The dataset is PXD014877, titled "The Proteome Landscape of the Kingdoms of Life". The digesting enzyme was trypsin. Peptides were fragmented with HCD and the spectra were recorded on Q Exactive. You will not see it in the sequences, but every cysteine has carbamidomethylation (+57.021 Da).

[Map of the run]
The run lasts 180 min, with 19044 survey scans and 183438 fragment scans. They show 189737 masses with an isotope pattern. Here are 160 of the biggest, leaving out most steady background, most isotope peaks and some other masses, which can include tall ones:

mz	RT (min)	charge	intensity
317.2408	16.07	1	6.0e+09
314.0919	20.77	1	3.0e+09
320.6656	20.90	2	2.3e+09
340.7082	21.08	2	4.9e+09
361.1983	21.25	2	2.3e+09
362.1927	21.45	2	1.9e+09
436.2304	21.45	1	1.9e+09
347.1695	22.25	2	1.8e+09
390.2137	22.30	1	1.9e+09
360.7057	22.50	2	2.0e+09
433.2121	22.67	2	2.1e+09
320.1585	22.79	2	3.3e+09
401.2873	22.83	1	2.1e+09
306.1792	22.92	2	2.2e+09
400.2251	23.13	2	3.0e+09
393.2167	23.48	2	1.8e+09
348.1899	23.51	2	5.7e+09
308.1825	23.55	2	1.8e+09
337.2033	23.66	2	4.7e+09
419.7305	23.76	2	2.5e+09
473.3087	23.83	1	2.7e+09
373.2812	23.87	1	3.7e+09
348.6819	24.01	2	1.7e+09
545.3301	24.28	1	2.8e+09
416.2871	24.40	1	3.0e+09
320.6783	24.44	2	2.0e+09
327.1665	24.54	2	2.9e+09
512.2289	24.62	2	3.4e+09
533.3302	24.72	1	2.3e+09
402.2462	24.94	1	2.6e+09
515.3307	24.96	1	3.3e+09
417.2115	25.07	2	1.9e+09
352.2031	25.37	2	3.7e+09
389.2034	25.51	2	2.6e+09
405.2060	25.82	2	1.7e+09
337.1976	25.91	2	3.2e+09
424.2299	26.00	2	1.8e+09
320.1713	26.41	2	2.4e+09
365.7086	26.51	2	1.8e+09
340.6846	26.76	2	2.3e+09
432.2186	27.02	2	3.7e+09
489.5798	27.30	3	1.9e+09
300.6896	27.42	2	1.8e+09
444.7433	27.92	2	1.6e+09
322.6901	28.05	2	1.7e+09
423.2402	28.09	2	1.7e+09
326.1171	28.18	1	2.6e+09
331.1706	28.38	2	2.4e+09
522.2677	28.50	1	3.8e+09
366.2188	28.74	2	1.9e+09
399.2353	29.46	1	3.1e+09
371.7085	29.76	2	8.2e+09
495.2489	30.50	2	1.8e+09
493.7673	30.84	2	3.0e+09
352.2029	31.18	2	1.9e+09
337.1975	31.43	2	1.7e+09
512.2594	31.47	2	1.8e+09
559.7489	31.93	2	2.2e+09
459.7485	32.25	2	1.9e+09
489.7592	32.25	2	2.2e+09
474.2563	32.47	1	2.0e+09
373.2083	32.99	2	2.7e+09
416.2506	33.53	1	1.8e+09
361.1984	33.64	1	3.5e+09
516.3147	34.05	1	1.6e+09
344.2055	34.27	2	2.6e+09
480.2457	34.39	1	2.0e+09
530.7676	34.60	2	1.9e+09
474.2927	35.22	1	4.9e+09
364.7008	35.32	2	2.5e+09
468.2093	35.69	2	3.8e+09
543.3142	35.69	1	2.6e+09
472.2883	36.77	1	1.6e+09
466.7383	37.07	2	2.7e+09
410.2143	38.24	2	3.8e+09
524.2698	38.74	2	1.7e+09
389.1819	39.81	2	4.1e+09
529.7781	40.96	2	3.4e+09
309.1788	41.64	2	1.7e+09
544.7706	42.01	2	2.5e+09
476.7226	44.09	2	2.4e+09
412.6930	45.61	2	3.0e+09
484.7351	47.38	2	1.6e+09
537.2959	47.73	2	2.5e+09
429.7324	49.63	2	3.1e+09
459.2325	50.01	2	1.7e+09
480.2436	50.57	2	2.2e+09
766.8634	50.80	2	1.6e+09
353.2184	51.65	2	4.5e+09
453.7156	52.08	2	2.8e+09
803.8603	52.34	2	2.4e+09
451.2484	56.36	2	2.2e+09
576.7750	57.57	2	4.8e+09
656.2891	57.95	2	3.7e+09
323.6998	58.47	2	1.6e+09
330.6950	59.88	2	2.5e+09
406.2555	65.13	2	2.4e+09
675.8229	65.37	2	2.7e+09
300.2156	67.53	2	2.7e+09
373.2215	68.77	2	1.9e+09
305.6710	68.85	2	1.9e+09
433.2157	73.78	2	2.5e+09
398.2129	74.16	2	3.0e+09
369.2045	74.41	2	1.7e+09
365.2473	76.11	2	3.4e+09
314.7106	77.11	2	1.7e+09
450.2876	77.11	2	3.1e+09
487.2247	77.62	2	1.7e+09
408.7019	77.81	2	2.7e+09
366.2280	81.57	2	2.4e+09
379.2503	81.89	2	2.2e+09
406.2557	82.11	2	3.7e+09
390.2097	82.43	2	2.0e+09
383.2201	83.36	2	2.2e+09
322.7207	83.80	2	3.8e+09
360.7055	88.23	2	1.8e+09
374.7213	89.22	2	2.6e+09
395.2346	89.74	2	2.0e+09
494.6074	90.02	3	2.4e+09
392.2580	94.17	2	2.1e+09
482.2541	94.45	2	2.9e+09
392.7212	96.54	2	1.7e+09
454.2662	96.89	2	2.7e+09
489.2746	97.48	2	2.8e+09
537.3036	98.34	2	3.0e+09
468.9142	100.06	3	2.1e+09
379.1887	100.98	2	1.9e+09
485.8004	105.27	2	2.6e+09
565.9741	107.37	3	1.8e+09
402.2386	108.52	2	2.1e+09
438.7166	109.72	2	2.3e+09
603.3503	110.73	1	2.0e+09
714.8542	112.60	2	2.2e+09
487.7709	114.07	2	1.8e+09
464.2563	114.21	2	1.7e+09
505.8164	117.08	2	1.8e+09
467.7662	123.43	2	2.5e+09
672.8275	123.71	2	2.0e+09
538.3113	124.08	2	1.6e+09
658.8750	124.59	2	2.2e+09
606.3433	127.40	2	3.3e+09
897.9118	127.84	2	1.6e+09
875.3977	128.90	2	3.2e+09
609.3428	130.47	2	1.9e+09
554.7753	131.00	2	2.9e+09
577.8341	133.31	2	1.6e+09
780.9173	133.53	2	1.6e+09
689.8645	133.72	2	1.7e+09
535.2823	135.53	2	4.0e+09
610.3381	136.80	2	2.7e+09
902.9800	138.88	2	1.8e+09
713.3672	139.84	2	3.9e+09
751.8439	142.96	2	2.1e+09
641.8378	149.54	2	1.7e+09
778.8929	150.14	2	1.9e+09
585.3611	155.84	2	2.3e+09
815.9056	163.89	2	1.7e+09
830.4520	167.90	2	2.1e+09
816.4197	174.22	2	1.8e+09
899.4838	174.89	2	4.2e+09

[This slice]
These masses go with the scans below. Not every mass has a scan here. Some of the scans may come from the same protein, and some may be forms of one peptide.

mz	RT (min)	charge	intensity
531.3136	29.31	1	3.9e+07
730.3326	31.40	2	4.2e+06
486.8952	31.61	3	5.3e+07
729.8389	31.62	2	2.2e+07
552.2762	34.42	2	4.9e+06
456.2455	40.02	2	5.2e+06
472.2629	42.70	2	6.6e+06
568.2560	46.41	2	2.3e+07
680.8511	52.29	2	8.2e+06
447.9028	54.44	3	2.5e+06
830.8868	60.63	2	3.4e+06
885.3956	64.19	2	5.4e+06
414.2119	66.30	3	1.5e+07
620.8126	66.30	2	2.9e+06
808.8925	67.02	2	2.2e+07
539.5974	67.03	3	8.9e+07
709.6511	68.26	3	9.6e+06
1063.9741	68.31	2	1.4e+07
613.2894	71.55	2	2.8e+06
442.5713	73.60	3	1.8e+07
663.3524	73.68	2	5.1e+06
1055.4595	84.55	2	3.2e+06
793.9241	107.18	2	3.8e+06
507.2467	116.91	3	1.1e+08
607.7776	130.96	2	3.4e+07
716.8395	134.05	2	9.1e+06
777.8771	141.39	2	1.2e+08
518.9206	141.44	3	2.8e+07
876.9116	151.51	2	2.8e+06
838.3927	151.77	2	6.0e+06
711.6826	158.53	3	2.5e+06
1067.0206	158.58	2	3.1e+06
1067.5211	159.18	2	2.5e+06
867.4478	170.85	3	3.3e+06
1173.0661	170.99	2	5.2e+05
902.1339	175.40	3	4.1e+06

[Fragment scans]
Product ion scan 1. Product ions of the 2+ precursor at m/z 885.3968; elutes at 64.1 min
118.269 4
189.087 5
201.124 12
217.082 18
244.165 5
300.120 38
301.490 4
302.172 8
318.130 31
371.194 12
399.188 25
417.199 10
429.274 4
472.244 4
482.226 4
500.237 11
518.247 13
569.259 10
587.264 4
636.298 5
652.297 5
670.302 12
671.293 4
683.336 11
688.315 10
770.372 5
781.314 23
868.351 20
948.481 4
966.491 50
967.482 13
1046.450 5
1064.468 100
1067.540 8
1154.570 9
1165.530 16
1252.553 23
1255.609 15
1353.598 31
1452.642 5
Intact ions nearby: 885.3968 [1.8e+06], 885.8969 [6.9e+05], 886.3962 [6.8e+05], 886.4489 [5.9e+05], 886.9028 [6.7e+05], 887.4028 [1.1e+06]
Top candidate: SETVTSTPVSPEGSPS[Phospho]K
Est. probability: 0.50
Other candidates: SETVTSTPVSPEGS[Phospho]PSK, probability 0.40
What each peak is under the best match: y7 (781.314), y8 (868.351), y10 (1064.468), y12 (1252.553), y13 (1353.598), b2 (217.082), b3 (318.130), b4 (417.199), b5 (518.247), y7-H3PO4 (683.336), y8-H3PO4 (770.372), y10-H3PO4 (966.491), y10-H2O (1046.450), y11-H3PO4 (1067.540), y12-H3PO4 (1154.570), y13-H3PO4 (1255.609), b3-H2O (300.120), b4-H2O (399.188), b5-H2O (500.237), b6-H2O (587.264), b7-H2O (688.315), a2 (189.087), internal TV (201.124), internal TVT (302.172)

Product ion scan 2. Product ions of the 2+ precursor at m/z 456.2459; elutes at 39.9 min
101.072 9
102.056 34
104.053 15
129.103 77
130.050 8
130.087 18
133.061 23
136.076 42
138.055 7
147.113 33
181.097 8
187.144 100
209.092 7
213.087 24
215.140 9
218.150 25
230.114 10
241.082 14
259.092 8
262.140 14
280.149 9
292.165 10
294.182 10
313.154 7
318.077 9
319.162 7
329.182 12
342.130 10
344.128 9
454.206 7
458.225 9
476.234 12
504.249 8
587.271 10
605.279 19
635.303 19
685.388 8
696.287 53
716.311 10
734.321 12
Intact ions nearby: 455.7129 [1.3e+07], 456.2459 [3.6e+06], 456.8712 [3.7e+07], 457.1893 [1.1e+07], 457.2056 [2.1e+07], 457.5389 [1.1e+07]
Top candidate: EPPAVVN[Deamidated]GK
Est. probability: 0.60
Other candidates: EPAAVPEAK, probability 0.05
What each peak is under the best match: y1 (147.113), y3 (319.162), y7 (685.388), y1-H2O (129.103), y1-NH3 (130.087), b2-H2O (209.092), a1 (102.056)

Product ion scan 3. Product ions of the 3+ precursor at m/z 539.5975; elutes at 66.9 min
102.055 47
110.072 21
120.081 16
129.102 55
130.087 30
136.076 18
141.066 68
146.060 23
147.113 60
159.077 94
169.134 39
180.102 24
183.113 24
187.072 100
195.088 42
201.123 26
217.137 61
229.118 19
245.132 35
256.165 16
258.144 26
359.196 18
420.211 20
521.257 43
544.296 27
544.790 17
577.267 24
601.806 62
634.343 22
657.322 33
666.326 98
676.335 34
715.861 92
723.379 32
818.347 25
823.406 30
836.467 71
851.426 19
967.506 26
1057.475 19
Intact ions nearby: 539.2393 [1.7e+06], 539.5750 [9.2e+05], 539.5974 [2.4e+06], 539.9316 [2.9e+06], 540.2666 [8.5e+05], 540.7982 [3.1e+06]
Top candidate: GEVEDEADRVELQK
Est. probability: 0.90
What each peak is: y1 (147.113), y9 2+ (544.296), y10 2+ (601.806), y11 2+ (666.326), y12 2+ (715.861), b2 (187.072), y1-H2O (129.102), y1-NH3 (130.087), y11-H2O 2+ (657.322), a2 (159.077), a3 (258.144), imm E (102.055)

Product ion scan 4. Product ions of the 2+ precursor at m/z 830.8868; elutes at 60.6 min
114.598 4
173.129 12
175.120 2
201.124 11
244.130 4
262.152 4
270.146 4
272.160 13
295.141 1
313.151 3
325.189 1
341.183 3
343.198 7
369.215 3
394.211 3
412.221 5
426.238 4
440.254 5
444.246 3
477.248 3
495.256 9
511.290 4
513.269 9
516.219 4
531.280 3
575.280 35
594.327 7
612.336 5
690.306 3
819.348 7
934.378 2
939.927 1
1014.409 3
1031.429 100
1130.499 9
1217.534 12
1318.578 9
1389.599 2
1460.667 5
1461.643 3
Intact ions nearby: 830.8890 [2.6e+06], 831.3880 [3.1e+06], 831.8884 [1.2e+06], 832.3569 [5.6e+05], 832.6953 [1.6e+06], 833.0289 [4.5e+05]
Top candidate: TVAATSVPDEDPSESR
Est. probability: 0.99
What each peak is: y1 (175.120), y2 (262.152), y5 (575.280), y6 (690.306), y7 (819.348), y8 (934.378), y9 (1031.429), y9 2+ (516.219), y10 (1130.499), y11 (1217.534), y12 (1318.578), b2 (201.124), b3 (272.160), b4 (343.198), b5 (444.246), b6 (531.280), y9-NH3 (1014.409), b4-H2O (325.189), b5-H2O (426.238), b6-H2O (513.269), b7-H2O (612.336), a2 (173.129), internal AAT (244.130)

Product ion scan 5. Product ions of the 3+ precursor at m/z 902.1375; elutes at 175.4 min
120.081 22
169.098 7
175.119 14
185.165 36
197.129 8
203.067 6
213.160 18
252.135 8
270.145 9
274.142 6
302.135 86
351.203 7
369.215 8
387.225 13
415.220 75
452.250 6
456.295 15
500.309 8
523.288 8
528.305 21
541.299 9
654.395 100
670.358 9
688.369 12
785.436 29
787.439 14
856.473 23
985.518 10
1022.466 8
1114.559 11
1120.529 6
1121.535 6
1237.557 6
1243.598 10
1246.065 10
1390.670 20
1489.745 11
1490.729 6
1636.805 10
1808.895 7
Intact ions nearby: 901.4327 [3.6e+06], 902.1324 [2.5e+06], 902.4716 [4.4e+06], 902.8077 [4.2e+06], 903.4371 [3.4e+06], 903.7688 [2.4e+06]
Top candidate: SDVLIPATVTAFVFEEEAMPTPALR
Est. probability: 0.99
What each peak is: y1 (175.119), y4 (456.295), y6 (654.395), y7 (785.436), y8 (856.473), y9 (985.518), y10 (1114.559), y11 (1243.598), y12 (1390.670), y13 (1489.745), y14 (1636.805), y16 (1808.895), b2 (203.067), b3 (302.135), b4 (415.220), b5 (528.305), a3 (274.142), a4 (387.225), a5 (500.309), internal PA (169.098), internal VL-CO (185.165), internal VL (213.160), internal PAT-H2O (252.135), internal PAT (270.145), internal PATV (369.215), internal PATVTA (541.299), imm F (120.081)

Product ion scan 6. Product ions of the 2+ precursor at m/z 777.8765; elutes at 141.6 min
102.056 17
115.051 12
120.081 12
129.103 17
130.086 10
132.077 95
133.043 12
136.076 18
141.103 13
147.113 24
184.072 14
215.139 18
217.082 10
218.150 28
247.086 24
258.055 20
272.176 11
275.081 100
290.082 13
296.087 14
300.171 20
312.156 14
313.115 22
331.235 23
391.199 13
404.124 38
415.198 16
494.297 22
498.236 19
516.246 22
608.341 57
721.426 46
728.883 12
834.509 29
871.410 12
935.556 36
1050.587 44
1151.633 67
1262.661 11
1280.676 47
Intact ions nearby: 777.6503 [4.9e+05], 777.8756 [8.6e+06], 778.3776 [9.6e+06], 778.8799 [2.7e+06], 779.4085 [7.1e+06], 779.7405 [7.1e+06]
Top candidate: NCETDTLINYLAK
Est. probability: 0.99
What each peak is: y1 (147.113), y2 (218.150), y3 (331.235), y4 (494.297), y5 (608.341), y6 (721.426), y7 (834.509), y8 (935.556), y9 (1050.587), y10 (1151.633), y11 (1280.676), b2 (275.081), b3 (404.124), y1-H2O (129.103), y1-NH3 (130.086), y11-H2O (1262.661), b2-NH3 (258.055), a2 (247.086), internal TL (215.139), internal TD (217.082), internal CE (290.082), internal INY (391.199), imm E (102.056), imm C(cam) (133.043), imm Y (136.076)

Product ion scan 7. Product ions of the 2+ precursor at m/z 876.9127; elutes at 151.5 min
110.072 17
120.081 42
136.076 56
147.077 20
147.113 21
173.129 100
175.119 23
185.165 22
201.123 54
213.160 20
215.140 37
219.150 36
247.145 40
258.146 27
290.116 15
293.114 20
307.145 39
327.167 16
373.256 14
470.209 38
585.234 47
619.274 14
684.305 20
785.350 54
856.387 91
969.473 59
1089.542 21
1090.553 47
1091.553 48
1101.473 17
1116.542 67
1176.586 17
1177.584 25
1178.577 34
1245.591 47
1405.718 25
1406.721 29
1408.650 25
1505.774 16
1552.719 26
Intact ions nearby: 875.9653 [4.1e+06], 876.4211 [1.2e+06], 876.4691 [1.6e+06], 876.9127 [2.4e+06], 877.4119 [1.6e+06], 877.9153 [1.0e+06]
Top candidate: SLGSYEFLATVDYCK
Est. probability: 0.99
What each peak is: y1 (147.113), y2 (307.145), y3 (470.209), y4 (585.234), y5 (684.305), y6 (785.350), y7 (856.387), y8 (969.473), y9 (1116.542), y10 (1245.591), y11 (1408.650), y13 (1552.719), b2 (201.123), b3 (258.146), y2-NH3 (290.116), b4-H2O (327.167), b6-H2O (619.274), a2 (173.129), internal YE (293.114), imm F (120.081), imm Y (136.076)

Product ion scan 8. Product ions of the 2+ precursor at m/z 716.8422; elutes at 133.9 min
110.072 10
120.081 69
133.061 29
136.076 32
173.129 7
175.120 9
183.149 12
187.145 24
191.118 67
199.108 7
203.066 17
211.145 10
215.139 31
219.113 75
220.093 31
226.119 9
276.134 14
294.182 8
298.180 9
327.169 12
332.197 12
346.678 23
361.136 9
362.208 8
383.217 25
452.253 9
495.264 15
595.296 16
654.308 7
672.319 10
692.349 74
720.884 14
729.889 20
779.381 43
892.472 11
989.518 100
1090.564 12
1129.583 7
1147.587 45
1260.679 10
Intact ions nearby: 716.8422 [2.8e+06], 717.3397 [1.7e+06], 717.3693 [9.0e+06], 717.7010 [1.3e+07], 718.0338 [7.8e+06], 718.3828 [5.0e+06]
Top candidate: TLFQPQTSFYSN
Est. probability: 0.60
What each peak is: y1 (133.061), y2 (220.093), b2 (215.139), b3 (362.208), y2-NH3 (203.066), a2 (187.145), internal PQT (327.169), imm F (120.081), imm Y (136.076)

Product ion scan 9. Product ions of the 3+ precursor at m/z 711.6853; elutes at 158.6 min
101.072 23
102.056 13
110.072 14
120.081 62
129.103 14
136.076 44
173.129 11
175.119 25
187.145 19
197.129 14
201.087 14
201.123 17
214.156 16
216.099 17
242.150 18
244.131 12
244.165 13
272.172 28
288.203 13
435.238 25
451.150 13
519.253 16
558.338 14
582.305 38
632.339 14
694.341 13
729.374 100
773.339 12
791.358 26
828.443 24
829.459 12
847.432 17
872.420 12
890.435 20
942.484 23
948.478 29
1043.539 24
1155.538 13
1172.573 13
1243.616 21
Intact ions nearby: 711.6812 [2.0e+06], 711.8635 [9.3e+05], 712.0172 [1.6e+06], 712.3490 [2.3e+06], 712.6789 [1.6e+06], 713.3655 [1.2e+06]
Top candidate: QLVTSM[Oxidation]DVAETNVFFYPR
Est. probability: 0.99
What each peak is: y1 (175.119), y2 (272.172), y3 (435.238), y4 (582.305), y5 (729.374), y6 (828.443), y7 (942.484), y8 (1043.539), y9 (1172.573), y10 (1243.616), b2 (242.150), b7 (791.358), b8 (890.435), y9-NH3 (1155.538), b8-H2O (872.420), a1 (101.072), a2 (214.156), internal VT-CO (173.129), internal AE (201.087), internal VT (201.123), internal TN (216.099), internal TSM[Oxidation]D (451.150), imm E (102.056), imm F (120.081), imm Y (136.076)

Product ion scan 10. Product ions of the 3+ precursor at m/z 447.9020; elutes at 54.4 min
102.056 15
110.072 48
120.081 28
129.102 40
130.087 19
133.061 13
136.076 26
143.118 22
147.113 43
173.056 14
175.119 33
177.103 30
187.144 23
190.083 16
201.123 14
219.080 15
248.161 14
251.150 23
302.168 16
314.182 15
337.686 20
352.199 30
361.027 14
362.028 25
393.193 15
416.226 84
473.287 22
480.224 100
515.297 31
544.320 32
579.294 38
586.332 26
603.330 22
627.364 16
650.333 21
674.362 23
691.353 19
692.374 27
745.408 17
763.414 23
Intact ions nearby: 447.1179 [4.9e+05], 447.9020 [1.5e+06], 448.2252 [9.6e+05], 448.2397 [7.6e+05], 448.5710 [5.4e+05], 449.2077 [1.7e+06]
Top candidate: LHTPATAAVSAM[Oxidation]R
Est. probability: 0.99
What each peak is: y1 (175.119), y3 (393.193), y4 (480.224), y5 (579.294), y6 (650.333), b2 (251.150), b3 (352.199), b7 (692.374), b8 (763.414), y4-CH4SO (416.226), y5-CH4SO (515.297), y6-CH4SO (586.332), b6-H2O (603.330), b6-H2O 2+ (302.168), b7-H2O (674.362), b7-H2O 2+ (337.686), b8-H2O (745.408), internal AM[Oxidation] (219.080), imm H (110.072)

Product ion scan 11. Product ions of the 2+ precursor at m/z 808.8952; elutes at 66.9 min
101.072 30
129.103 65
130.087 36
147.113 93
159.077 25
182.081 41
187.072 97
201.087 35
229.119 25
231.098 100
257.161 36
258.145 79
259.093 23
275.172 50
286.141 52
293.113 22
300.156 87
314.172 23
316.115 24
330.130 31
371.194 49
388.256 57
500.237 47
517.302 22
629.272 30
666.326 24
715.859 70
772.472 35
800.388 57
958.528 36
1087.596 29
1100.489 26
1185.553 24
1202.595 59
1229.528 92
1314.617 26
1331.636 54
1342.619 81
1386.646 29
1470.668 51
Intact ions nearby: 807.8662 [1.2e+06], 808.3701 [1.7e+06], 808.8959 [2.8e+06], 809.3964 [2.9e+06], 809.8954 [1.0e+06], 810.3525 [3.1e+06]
Same neutral mass as scan 3, in a different charge state and at about the same time. Shared peaks include that scan's b2, y1, y11 2+ and y12 2+.
Top candidate: GEVEDEADRVELQK
Est. probability: 0.99
What each peak is: y1 (147.113), y2 (275.172), y3 (388.256), y4 (517.302), y6 (772.472), y8 (958.528), y9 (1087.596), y10 (1202.595), y11 (1331.636), y11 2+ (666.326), y12 2+ (715.859), b2 (187.072), b3 (286.141), b10 (1100.489), b11 (1229.528), b12 (1342.619), b13 (1470.668), y1-H2O (129.103), y1-NH3 (130.087), y2-H2O (257.161), y11-NH3 (1314.617), a2 (159.077), a3 (258.145), precursor-NH3 2+ (800.388), internal EA (201.087), internal EV (229.119), internal DEA (316.115), internal ELQ (371.194), imm Q (101.072)

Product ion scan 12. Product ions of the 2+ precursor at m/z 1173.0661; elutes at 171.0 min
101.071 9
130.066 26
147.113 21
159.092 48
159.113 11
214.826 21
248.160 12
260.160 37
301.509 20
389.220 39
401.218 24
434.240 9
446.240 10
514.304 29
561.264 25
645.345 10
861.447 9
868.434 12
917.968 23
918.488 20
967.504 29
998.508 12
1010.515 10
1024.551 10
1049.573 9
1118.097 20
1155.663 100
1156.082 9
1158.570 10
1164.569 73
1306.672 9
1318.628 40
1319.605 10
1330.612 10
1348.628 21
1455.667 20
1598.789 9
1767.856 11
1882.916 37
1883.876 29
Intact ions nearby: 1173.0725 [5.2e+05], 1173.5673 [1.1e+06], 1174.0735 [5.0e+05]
Top candidate: LFQLMVEHTPDEENIDWTK
Est. probability: 0.45
What each peak is: y1 (147.113), y2 (248.160), y3 (434.240), b3 (389.220), b7 (861.447), b8 (998.508), imm Q (101.071), imm W (159.092)

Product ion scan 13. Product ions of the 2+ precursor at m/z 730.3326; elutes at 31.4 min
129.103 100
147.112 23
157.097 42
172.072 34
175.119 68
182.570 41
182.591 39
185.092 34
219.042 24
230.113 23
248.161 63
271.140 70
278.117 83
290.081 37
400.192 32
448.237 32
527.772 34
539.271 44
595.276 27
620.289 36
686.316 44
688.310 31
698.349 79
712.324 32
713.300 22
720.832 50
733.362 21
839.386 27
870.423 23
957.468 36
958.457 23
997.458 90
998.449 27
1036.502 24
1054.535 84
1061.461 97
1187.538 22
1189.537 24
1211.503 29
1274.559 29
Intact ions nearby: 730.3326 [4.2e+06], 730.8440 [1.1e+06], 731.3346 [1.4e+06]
Top candidate: SPSTESHLGDAETK with an M+1 precursor
Est. probability: 0.90
What each peak is: y1 (147.112), y2 (248.161), y4 (448.237), y6 (620.289), y7 (733.362), y8 (870.423), y9 (957.468), y11 (1187.538), y12 (1274.559), y13 2+ (686.316), b2 (185.092), b8 (839.386), b12 (1211.503), y1-H2O (129.103), a2 (157.097), precursor-H2O 2+ (720.832)

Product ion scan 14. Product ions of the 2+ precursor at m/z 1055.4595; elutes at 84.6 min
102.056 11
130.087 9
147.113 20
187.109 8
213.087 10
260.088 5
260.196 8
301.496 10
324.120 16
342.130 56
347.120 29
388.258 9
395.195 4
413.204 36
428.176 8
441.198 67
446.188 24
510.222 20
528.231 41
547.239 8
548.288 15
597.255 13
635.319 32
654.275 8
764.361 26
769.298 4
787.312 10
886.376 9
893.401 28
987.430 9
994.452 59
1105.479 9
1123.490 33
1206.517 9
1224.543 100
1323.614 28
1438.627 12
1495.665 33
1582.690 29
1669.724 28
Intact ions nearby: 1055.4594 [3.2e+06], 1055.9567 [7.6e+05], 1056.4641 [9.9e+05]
Top candidate: [Gln->pyro-Glu]-QTEVSSGDVTETEESCQIK
Est. probability: 0.99
What each peak is: y1 (147.113), y2 (260.196), y3 (388.258), y4 (548.288), y5 (635.319), y6 (764.361), y7 (893.401), y8 (994.452), y9 (1123.490), y10 (1224.543), y11 (1323.614), y12 (1438.627), y13 (1495.665), y14 (1582.690), y15 (1669.724), b2 (213.087), b3 (342.130), b4 (441.198), b5 (528.231), b8 (787.312), b9 (886.376), b10 (987.430), y1-NH3 (130.087), y9-H2O (1105.479), b3-H2O (324.120), b5-H2O (510.222), b6-H2O (597.255), b7-H2O (654.275), b8-H2O (769.298), a4 (413.204), internal VS (187.109), internal SGD (260.088), internal SSGD (347.120), imm E (102.056)

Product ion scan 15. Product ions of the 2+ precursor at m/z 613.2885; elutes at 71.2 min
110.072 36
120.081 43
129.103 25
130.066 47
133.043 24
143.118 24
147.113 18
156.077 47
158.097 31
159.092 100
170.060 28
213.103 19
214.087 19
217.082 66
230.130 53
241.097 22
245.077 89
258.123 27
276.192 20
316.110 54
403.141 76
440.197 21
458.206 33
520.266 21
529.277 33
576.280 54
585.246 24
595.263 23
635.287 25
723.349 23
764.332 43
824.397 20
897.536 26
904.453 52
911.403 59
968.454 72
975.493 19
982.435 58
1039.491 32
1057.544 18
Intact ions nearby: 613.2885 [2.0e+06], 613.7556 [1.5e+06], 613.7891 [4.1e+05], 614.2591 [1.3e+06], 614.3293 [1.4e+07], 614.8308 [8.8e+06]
Top candidate: WAGSTFGPM[Oxidation]QK
Est. probability: 0.99
What each peak is: y1 (147.113), y5 (576.280), y6 (723.349), y7 (824.397), y9 (968.454), y10 (1039.491), b2 (258.123), y1-H2O (129.103), y9-CH4SO (904.453), y10-CH4SO (975.493), a2 (230.130), imm F (120.081), imm W (159.092)

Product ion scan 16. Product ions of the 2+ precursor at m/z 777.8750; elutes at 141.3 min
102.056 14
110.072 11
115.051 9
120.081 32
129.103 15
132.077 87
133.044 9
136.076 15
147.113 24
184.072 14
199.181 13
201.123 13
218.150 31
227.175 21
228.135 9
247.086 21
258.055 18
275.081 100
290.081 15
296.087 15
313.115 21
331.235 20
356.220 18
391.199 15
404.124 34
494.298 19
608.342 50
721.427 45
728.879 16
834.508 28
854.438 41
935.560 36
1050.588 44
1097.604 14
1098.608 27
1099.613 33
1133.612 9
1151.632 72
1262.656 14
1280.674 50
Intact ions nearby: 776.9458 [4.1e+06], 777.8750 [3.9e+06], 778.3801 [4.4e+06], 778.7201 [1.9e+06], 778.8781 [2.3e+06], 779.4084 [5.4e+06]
The same precursor as scan 6 and at about the same time. Recurring here: scan 6's y4, y5, y6, y7, y8, y9, y10 and y11.
Top candidate: NCETDTLINYLAK
Est. probability: 0.99
What each peak is: y1 (147.113), y2 (218.150), y3 (331.235), y4 (494.298), y5 (608.342), y6 (721.427), y7 (834.508), y8 (935.560), y9 (1050.588), y10 (1151.632), y11 (1280.674), b2 (275.081), b3 (404.124), y1-H2O (129.103), y2-NH3 (201.123), y10-H2O (1133.612), y11-H2O (1262.656), b2-NH3 (258.055), a2 (247.086), internal LI-CO (199.181), internal LI (227.175), internal IN (228.135), internal CE (290.081), internal INY (391.199), imm E (102.056), imm C(cam) (133.044), imm Y (136.076)

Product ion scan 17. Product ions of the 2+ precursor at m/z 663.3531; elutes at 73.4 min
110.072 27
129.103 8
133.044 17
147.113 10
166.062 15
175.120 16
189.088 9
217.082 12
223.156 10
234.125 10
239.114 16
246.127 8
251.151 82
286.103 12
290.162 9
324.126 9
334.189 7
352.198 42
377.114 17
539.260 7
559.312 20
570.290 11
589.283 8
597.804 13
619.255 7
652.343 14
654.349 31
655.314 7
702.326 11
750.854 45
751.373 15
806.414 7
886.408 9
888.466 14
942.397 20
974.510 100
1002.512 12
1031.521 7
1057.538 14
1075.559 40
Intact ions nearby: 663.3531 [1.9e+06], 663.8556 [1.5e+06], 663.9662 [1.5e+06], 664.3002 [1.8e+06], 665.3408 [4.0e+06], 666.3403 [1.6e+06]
Compared with scan 10, the neutral mass is about 15.99 Da lighter. Recurring here: that scan's b2, b3 and y1.
Top candidate: LHTPATAAVSAMR
Est. probability: 0.90
What each peak is: y1 (175.120), y8 (806.414), y10 (974.510), y11 (1075.559), b2 (251.151), b3 (352.198), y11-H2O (1057.538), y12-H2O 2+ (597.804), b3-H2O (334.189), a2 (223.156), precursor-H2O 2+ (654.349), internal HT (239.114), imm H (110.072)

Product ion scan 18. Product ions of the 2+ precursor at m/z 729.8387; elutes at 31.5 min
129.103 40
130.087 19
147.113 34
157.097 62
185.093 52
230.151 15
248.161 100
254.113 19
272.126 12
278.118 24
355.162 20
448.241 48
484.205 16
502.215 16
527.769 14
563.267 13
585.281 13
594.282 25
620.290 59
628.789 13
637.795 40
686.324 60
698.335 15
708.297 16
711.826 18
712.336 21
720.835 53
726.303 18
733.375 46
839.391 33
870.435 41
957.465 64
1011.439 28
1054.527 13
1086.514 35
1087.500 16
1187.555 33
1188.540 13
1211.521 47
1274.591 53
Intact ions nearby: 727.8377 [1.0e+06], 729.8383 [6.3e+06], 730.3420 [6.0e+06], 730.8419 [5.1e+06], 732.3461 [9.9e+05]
Top candidate: SPSTESHLGDAETK
Est. probability: 0.99
What each peak is: y1 (147.113), y2 (248.161), y4 (448.241), y5 (563.267), y6 (620.290), y7 (733.375), y8 (870.435), y9 (957.465), y10 (1086.514), y11 (1187.555), y11 2+ (594.282), y12 (1274.591), y12 2+ (637.795), y13 2+ (686.324), b2 (185.093), b3 (272.126), b5 (502.215), b7 (726.303), b8 (839.391), b10 (1011.439), b12 (1211.521), y1-H2O (129.103), y1-NH3 (130.087), y2-H2O (230.151), y11-H2O 2+ (585.281), y12-H2O 2+ (628.789), b3-H2O (254.113), b4-H2O (355.162), b5-H2O (484.205), b7-H2O (708.297), a2 (157.097), precursor-H2O 2+ (720.835)

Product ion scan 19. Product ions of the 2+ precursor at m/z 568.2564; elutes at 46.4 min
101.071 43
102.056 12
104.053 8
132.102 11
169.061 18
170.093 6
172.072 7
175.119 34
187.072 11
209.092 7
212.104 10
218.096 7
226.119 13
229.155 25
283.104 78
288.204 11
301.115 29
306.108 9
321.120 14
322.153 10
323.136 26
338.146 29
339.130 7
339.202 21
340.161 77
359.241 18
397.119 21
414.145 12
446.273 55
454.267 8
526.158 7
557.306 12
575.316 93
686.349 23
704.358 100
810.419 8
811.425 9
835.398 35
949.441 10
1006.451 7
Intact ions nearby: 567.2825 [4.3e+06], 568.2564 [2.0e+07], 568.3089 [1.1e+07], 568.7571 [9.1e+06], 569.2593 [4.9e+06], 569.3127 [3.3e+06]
Top candidate: EGNMEESAIR
Est. probability: 0.99
What each peak is: y1 (175.119), y2 (288.204), y3 (359.241), y4 (446.273), y5 (575.316), y6 (704.358), y7 (835.398), y8 (949.441), b2 (187.072), b3 (301.115), y5-H2O (557.306), y6-H2O (686.349), b2-H2O (169.061), b3-H2O (283.104), b4-H2O (414.145), a1 (102.056), internal GN (172.072), imm M (104.053)

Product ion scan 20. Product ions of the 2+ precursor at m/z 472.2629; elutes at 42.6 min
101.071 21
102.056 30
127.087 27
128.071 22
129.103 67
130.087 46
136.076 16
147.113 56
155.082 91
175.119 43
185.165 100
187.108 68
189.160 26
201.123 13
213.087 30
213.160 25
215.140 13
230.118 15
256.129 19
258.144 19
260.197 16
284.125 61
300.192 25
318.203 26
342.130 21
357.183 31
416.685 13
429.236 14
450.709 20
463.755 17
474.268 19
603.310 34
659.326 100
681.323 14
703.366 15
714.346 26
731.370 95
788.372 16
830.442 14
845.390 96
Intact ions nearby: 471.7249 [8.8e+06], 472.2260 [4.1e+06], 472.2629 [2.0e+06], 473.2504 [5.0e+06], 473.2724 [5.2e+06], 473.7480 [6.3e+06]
Top candidate: LVQEEAVR
Est. probability: 0.90
What each peak is: y1 (175.119), y4 (474.268), y5 (603.310), y6 (731.370), y7 (830.442), b2 (213.160), y6-NH3 (714.346), y6-H2O 2+ (357.183), a2 (185.165), precursor-NH3 2+ (463.755), imm Q (101.071), imm E (102.056)

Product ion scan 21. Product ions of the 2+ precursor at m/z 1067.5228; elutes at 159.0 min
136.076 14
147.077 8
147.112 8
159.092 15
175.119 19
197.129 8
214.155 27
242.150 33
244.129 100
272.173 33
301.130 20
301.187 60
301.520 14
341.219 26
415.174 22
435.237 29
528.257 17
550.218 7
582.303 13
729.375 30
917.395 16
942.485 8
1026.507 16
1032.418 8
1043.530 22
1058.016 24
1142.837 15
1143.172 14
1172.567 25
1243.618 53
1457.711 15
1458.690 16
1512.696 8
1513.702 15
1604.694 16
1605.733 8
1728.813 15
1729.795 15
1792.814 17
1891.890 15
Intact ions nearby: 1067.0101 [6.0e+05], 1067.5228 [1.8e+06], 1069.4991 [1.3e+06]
Top candidate: QLVTSM[Oxidation]DVAETNVFFYPR with an M+1 precursor
Est. probability: 0.99
What each peak is: y1 (175.119), y2 (272.173), y3 (435.237), y4 (582.303), y5 (729.375), y7 (942.485), y8 (1043.530), y9 (1172.567), y10 (1243.618), y12 (1457.711), y15 (1792.814), y16 (1891.890), b2 (242.150), b3 (341.219), y8-NH3 (1026.507), a2 (214.155), precursor-H2O 2+ (1058.016), imm Y (136.076)

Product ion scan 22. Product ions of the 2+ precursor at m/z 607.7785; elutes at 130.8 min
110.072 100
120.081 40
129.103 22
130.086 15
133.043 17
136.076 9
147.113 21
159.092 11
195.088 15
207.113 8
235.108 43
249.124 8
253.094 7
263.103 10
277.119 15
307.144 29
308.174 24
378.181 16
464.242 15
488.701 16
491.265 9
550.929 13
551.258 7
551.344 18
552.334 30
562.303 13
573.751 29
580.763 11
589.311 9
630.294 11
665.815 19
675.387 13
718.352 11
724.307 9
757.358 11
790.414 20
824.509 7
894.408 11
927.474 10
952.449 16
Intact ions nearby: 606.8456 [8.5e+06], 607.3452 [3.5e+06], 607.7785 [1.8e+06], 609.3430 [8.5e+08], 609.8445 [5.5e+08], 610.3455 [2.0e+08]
Top candidate: DFSFEAWNAK
Est. probability: 0.90
What each peak is: y1 (147.113), y5 (589.311), y6 (718.352), y8 (952.449), b2 (263.103), y1-H2O (129.103), y1-NH3 (130.086), a2 (235.108), imm F (120.081), imm W (159.092)

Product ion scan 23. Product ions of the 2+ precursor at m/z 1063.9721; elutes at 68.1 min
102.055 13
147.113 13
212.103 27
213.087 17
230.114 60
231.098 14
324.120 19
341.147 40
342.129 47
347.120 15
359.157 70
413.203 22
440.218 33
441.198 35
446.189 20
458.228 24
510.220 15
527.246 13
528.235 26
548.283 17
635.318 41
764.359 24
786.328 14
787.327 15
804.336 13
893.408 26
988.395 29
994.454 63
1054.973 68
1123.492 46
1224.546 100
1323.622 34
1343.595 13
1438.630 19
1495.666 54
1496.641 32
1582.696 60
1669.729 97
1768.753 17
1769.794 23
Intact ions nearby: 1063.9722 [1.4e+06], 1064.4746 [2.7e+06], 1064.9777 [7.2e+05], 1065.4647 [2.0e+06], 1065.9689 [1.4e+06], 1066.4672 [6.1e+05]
Against scan 14, the neutral mass is about 17.03 Da heavier. The peaks in common include that scan's y8, y9, y10, y11, y12, y13, y14 and y15. Shifted by that mass: scan 14's b2 to 230.114, b3 to 359.157, b4 to 458.228, b8 to 804.336.
Top candidate: QTEVSSGDVTETEESCQIK
Est. probability: 0.99
What each peak is: y1 (147.113), y4 (548.283), y5 (635.318), y6 (764.359), y7 (893.408), y8 (994.454), y9 (1123.492), y10 (1224.546), y11 (1323.622), y12 (1438.630), y13 (1495.666), y14 (1582.696), y15 (1669.729), b2 (230.114), b3 (359.157), b4 (458.228), b8 (804.336), b2-H2O (212.103), b2-NH3 (213.087), b3-H2O (341.147), b3-NH3 (342.129), b4-H2O (440.218), b4-NH3 (441.198), b5-H2O (527.246), b5-NH3 (528.235), b8-H2O (786.328), precursor-H2O 2+ (1054.973), internal TE (231.098), internal SSGD (347.120), imm E (102.055)

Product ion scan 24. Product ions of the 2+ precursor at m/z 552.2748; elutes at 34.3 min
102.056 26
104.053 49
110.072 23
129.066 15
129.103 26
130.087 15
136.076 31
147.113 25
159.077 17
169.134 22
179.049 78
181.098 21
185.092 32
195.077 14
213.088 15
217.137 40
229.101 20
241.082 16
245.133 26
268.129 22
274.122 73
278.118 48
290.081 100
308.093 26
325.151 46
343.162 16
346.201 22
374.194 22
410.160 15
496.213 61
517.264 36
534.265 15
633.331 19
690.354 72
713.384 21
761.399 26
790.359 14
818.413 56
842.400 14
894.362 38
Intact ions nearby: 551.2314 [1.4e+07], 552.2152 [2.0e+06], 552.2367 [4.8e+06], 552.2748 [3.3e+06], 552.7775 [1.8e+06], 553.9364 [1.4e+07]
Top candidate: [Acetyl]-AATGAGSTGAAAR
Est. probability: 0.90
What each peak is: y7 (633.331), y8 (690.354), y9 (761.399), y10 (818.413), b2 (185.092), b4 (343.162), b3-H2O (268.129), b4-H2O (325.151)

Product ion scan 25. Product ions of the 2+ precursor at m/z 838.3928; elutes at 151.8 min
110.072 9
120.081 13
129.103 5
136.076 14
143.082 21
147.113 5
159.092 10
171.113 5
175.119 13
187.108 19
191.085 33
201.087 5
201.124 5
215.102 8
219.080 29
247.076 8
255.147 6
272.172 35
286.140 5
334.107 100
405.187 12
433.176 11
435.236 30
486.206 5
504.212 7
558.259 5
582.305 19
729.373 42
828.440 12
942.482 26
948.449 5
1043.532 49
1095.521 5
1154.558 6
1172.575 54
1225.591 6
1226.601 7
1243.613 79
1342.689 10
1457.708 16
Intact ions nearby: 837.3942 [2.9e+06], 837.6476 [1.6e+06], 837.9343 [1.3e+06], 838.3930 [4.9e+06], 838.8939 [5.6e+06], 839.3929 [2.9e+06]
Compared with scan 9, this peptide measures about 457.26 Da lighter. The peaks in common include that scan's y3, y4, y5, y6, y7, y8, y9 and y10. Moved by the same mass: scan 9's b8 to 433.176 (b4 here).
Top candidate: SMDVAETNVFFYPR
Est. probability: 0.99
What each peak is: y1 (175.119), y2 (272.172), y3 (435.236), y4 (582.305), y5 (729.373), y6 (828.440), y7 (942.482), y8 (1043.532), y9 (1172.575), y10 (1243.613), y11 (1342.689), y12 (1457.708), b2 (219.080), b3 (334.107), b4 (433.176), b5 (504.212), y2-NH3 (255.147), y9-H2O (1154.558), y10-H2O (1225.591), b5-H2O (486.206), a2 (191.085), internal VA (171.113), internal DV-CO (187.108), internal AE (201.087), internal DV (215.102), internal MD (247.076), internal DVA (286.140), imm F (120.081), imm Y (136.076), y10-H2O isotope (1226.601)

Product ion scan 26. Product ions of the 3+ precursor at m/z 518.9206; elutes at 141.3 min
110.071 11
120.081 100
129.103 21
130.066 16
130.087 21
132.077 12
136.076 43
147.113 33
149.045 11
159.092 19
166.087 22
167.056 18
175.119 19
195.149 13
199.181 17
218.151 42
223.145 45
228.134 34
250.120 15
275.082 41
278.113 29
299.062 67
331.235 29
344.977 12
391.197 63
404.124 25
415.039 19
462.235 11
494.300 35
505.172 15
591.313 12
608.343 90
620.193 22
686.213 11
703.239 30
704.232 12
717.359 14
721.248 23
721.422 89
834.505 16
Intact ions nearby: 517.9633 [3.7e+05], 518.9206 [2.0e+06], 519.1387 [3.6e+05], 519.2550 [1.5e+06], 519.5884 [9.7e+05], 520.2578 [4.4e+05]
Same neutral mass as scan 6, in a different charge state and at about the same time. Recurring here: that scan's b3, y1, y2, y3, y4, y5, y6 and y7.
Top candidate: NCETDTLINYLAK
Est. probability: 0.99
What each peak is: y1 (147.113), y2 (218.151), y3 (331.235), y4 (494.300), y5 (608.343), y6 (721.422), y7 (834.505), b2 (275.082), b3 (404.124), b4 (505.172), b5 (620.193), b6 (721.248), y1-H2O (129.103), y1-NH3 (130.087), y5-NH3 (591.313), b6-H2O (703.239), internal IN (228.134), internal NY-CO (250.120), internal NY (278.113), internal INY (391.197), internal NYLA (462.235), imm Y (136.076)

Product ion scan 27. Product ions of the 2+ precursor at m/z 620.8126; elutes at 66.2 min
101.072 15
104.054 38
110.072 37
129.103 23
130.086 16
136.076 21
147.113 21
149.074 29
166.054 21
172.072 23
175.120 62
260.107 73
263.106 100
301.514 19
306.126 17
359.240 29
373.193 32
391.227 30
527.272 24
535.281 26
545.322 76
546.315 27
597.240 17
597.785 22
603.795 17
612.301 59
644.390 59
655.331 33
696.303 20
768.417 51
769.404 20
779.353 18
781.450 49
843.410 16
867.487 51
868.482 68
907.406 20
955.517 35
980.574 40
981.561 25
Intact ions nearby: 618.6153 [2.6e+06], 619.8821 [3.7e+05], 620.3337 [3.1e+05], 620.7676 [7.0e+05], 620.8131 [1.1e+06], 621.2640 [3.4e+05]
Top candidate: GNNSSHVWALR
Est. probability: 0.99
What each peak is: y1 (175.120), y3 (359.240), y4 (545.322), y5 (644.390), y6 (781.450), y6 2+ (391.227), y7 (868.482), y8 (955.517), y9 2+ (535.281), b2 (172.072), b6 (597.240), b7 (696.303), precursor-NH3 2+ (612.301), imm H (110.072)

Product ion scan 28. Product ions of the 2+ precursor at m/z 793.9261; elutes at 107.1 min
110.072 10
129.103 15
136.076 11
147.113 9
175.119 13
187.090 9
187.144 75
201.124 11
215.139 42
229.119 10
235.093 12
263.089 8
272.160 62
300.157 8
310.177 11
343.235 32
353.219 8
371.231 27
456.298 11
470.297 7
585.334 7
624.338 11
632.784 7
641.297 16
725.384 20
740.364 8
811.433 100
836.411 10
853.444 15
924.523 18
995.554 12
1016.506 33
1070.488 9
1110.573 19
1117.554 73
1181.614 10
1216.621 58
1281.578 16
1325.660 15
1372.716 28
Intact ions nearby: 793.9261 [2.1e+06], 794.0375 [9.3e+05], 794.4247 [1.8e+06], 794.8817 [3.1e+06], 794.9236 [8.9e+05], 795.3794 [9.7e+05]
Top candidate: TLGVVTYQTGGSIYK
Est. probability: 0.99
What each peak is: y1 (147.113), y2 (310.177), y6 (624.338), y7 (725.384), y8 (853.444), y9 (1016.506), y10 (1117.554), y11 (1216.621), y13 (1372.716), b2 (215.139), b3 (272.160), b4 (371.231), b5 (470.297), y1-H2O (129.103), y8-NH3 (836.411), b4-H2O (353.219), a2 (187.144), a4 (343.235), internal VT (201.124), imm Y (136.076)

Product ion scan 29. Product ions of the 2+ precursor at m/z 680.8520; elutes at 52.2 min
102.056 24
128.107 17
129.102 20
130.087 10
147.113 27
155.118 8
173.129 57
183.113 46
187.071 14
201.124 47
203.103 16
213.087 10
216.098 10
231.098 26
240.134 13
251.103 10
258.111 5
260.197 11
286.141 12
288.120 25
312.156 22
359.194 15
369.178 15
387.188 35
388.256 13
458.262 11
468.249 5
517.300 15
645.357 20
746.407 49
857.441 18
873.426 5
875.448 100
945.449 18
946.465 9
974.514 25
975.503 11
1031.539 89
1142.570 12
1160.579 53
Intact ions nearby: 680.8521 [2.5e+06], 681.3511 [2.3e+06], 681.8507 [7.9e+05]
Top candidate: VTEGVETQEQIK
Est. probability: 0.99
What each peak is: y1 (147.113), y2 (260.197), y3 (388.256), y4 (517.300), y5 (645.357), y6 (746.407), y7 (875.448), y8 (974.514), y9 (1031.539), y10 (1160.579), b2 (201.124), b4 (387.188), y1-H2O (129.102), y1-NH3 (130.087), y7-H2O (857.441), y10-H2O (1142.570), b2-H2O (183.113), b3-H2O (312.156), b4-H2O (369.178), b5-H2O (468.249), a2 (173.129), a4 (359.194), internal EG (187.071), internal TE-CO (203.103), internal TE-H2O (213.087), internal TE (231.098), internal QE (258.111), internal EGV (286.141), internal TEG (288.120), imm E (102.056)

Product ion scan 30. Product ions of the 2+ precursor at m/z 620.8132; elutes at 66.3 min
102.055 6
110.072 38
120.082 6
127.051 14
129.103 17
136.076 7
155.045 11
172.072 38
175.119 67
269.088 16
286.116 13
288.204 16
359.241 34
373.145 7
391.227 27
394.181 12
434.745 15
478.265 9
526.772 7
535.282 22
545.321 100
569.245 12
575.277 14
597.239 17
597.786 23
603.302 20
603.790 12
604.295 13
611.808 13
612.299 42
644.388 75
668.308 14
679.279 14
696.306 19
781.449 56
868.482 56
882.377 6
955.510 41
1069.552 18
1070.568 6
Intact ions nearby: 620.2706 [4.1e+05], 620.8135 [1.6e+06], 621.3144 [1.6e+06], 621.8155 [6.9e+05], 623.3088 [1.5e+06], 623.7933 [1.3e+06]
Same precursor as scan 27 and at about the same time. The peaks in common include that scan's y3, y4, y5, y6, y6 2+, y7, y8 and y9 2+.
Top candidate: GNNSSHVWALR
Est. probability: 0.99
What each peak is: y1 (175.119), y2 (288.204), y3 (359.241), y4 (545.321), y5 (644.388), y6 (781.449), y6 2+ (391.227), y7 (868.482), y7 2+ (434.745), y8 (955.510), y8 2+ (478.265), y9 (1069.552), y9 2+ (535.282), b2 (172.072), b3 (286.116), b4 (373.145), b6 (597.239), b7 (696.306), y9-NH3 2+ (526.772), b2-NH3 (155.045), b3-NH3 (269.088), b7-NH3 (679.279), a6 (569.245), a7 (668.308), precursor-H2O 2+ (611.808), precursor-NH3 2+ (612.299), imm H (110.072)

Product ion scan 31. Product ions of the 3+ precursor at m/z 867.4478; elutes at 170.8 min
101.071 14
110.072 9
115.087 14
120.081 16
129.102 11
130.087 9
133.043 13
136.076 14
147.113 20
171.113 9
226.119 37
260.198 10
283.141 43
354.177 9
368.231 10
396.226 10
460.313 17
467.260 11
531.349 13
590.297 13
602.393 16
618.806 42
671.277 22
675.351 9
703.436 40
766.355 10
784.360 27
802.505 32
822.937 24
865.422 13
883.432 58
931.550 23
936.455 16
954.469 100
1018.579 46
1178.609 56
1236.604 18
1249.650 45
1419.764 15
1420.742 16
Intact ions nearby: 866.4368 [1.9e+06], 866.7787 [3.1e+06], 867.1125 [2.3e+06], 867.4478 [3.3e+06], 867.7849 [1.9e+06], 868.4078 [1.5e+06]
Top candidate: EQEHFLVAPQGLACSEVTAASLIK with an M+2 precursor
Est. probability: 0.99
What each peak is: y1 (147.113), y2 (260.198), y4 (460.313), y5 (531.349), y6 (602.393), y7 (703.436), y8 (802.505), y9 (931.550), y10 (1018.579), y11 (1178.609), y12 (1249.650), y14 (1419.764), y16 2+ (822.937), b5 (671.277), b6 (784.360), b7 (883.432), b8 (954.469), b10 2+ (590.297), b11 (1236.604), b11 2+ (618.806), b12 2+ (675.351), y1-H2O (129.102), y1-NH3 (130.087), b6-H2O (766.355), b7-H2O (865.422), b8-H2O (936.455), internal VA (171.113), internal PQ (226.119), internal PQG (283.141), internal APQG (354.177), internal VAPQ (396.226), internal PQGLA (467.260), imm Q (101.071), imm H (110.072), imm F (120.081), imm C(cam) (133.043)

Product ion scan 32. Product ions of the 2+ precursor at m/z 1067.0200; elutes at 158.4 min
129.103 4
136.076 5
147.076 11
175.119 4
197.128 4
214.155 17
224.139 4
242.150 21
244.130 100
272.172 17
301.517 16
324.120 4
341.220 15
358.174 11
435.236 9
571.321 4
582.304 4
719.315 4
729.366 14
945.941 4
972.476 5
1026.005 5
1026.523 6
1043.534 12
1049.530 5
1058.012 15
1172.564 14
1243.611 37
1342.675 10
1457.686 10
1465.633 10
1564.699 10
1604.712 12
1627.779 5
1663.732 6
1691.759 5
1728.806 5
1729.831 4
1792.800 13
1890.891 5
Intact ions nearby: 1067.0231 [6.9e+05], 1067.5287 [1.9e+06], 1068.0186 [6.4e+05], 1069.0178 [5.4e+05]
Same neutral mass as scan 9, at another charge and at about the same time. Recurring here: scan 9's y1, y2, y3, y4, y5, y8, y9 and y10.
Top candidate: QLVTSM[Oxidation]DVAETNVFFYPR
Est. probability: 0.99
What each peak is: y1 (175.119), y2 (272.172), y3 (435.236), y4 (582.304), y5 (729.366), y8 (1043.534), y9 (1172.564), y10 (1243.611), y11 (1342.675), y12 (1457.686), y13 (1604.712), y14 (1691.759), y15 (1792.800), b2 (242.150), b3 (341.220), y8-NH3 (1026.523), y14-CH4SO (1627.779), b2-H2O (224.139), a2 (214.155), precursor-H2O 2+ (1058.012), imm Y (136.076)

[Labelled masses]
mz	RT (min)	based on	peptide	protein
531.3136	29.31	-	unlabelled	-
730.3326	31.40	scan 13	SPSTESHLGDAETK with an M+1 precursor	ADD2
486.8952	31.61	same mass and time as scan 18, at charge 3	SPSTESHLGDAETK	ADD2
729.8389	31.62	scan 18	SPSTESHLGDAETK	ADD2
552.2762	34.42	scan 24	[Acetyl]-AATGAGSTGAAAR	CEP97
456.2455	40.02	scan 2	EPPAVVN[Deamidated]GK (uncertain)	ADD2, if the peptide is right
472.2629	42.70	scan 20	LVQEEAVR	CEP97
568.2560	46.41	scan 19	EGNMEESAIR	SEC24C
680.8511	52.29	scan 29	VTEGVETQEQIK	CEP97
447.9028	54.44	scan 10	LHTPATAAVSAM[Oxidation]R	ADD2
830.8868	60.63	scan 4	TVAATSVPDEDPSESR	GTF2I
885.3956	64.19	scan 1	SETVTSTPVSPEGSPS[Phospho]K (site uncertain)	ADD2
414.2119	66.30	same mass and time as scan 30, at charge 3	GNNSSHVWALR	ADD2
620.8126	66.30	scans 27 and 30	GNNSSHVWALR	ADD2
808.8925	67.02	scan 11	GEVEDEADRVELQK	ADD2
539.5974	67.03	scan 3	GEVEDEADRVELQK	ADD2
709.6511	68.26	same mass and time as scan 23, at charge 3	QTEVSSGDVTETEESCQIK	GTF2I
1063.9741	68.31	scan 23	QTEVSSGDVTETEESCQIK	GTF2I
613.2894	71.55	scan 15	WAGSTFGPM[Oxidation]QK	ADD2
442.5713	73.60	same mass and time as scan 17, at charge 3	LHTPATAAVSAMR	ADD2
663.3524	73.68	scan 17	LHTPATAAVSAMR	ADD2
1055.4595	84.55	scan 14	[Gln->pyro-Glu]-QTEVSSGDVTETEESCQIK	GTF2I
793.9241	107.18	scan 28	TLGVVTYQTGGSIYK	SEC24C
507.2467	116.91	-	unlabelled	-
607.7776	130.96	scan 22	DFSFEAWNAK	GTF2I
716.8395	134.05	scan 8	TLFQPQTSFYSN (uncertain)	SEC24C, if the peptide is right
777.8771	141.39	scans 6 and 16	NCETDTLINYLAK	SEC24C
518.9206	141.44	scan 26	NCETDTLINYLAK	SEC24C
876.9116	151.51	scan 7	SLGSYEFLATVDYCK	SEC24C
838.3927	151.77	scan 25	SMDVAETNVFFYPR	SEC24C
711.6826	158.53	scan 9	QLVTSM[Oxidation]DVAETNVFFYPR	SEC24C
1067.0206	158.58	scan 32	QLVTSM[Oxidation]DVAETNVFFYPR	SEC24C
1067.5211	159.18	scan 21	QLVTSM[Oxidation]DVAETNVFFYPR with an M+1 precursor	SEC24C
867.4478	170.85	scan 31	EQEHFLVAPQGLACSEVTAASLIK with an M+2 precursor	ADD2
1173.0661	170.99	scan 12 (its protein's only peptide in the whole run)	LFQLMVEHTPDEENIDWTK (only a guess)	Lectin, mannose binding 2 (A0A8D2BUM3), if the peptide is right (rests on one peptide)
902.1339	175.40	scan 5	SDVLIPATVTAFVFEEEAMPTPALR	ADD2

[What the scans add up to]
- Scans 1, 3, 5, 10, 11, 13, 15, 17, 18, 27, 30 and 31: 8 peptides of Adducin 2 (ADD2, A0A8V0ZA30). These scans cover residues 78-88, 164-187, 228-240, 263-276, 347-357, 398-422, 529-542 and 672-688 of its 714 residues. Scan 2 may belong here too.
- Scans 4, 14, 22 and 23: 3 peptides of Ral transcription factor IIi (GTF2I, A0A8V1ALY0). These scans cover residues 17-32, 712-721 and 982-1000 of its 1007 residues.
- Scans 6, 7, 9, 16, 19, 21, 25, 26, 28 and 32: 6 peptides of SEC24 homolog C, COPII coat complex component (SEC24C, A0A3Q2UGR5). These scans cover residues 528-542, 585-594, 756-770, 889-901 and 981-998 of its 1142 residues. Scan 8 may belong here too.
- Scans 20, 24 and 29: 3 peptides of Centrosomal protein of 97 kDa (CEP97, A0A8V0XK50). These scans cover residues 2-14, 472-483 and 617-624 of its 867 residues.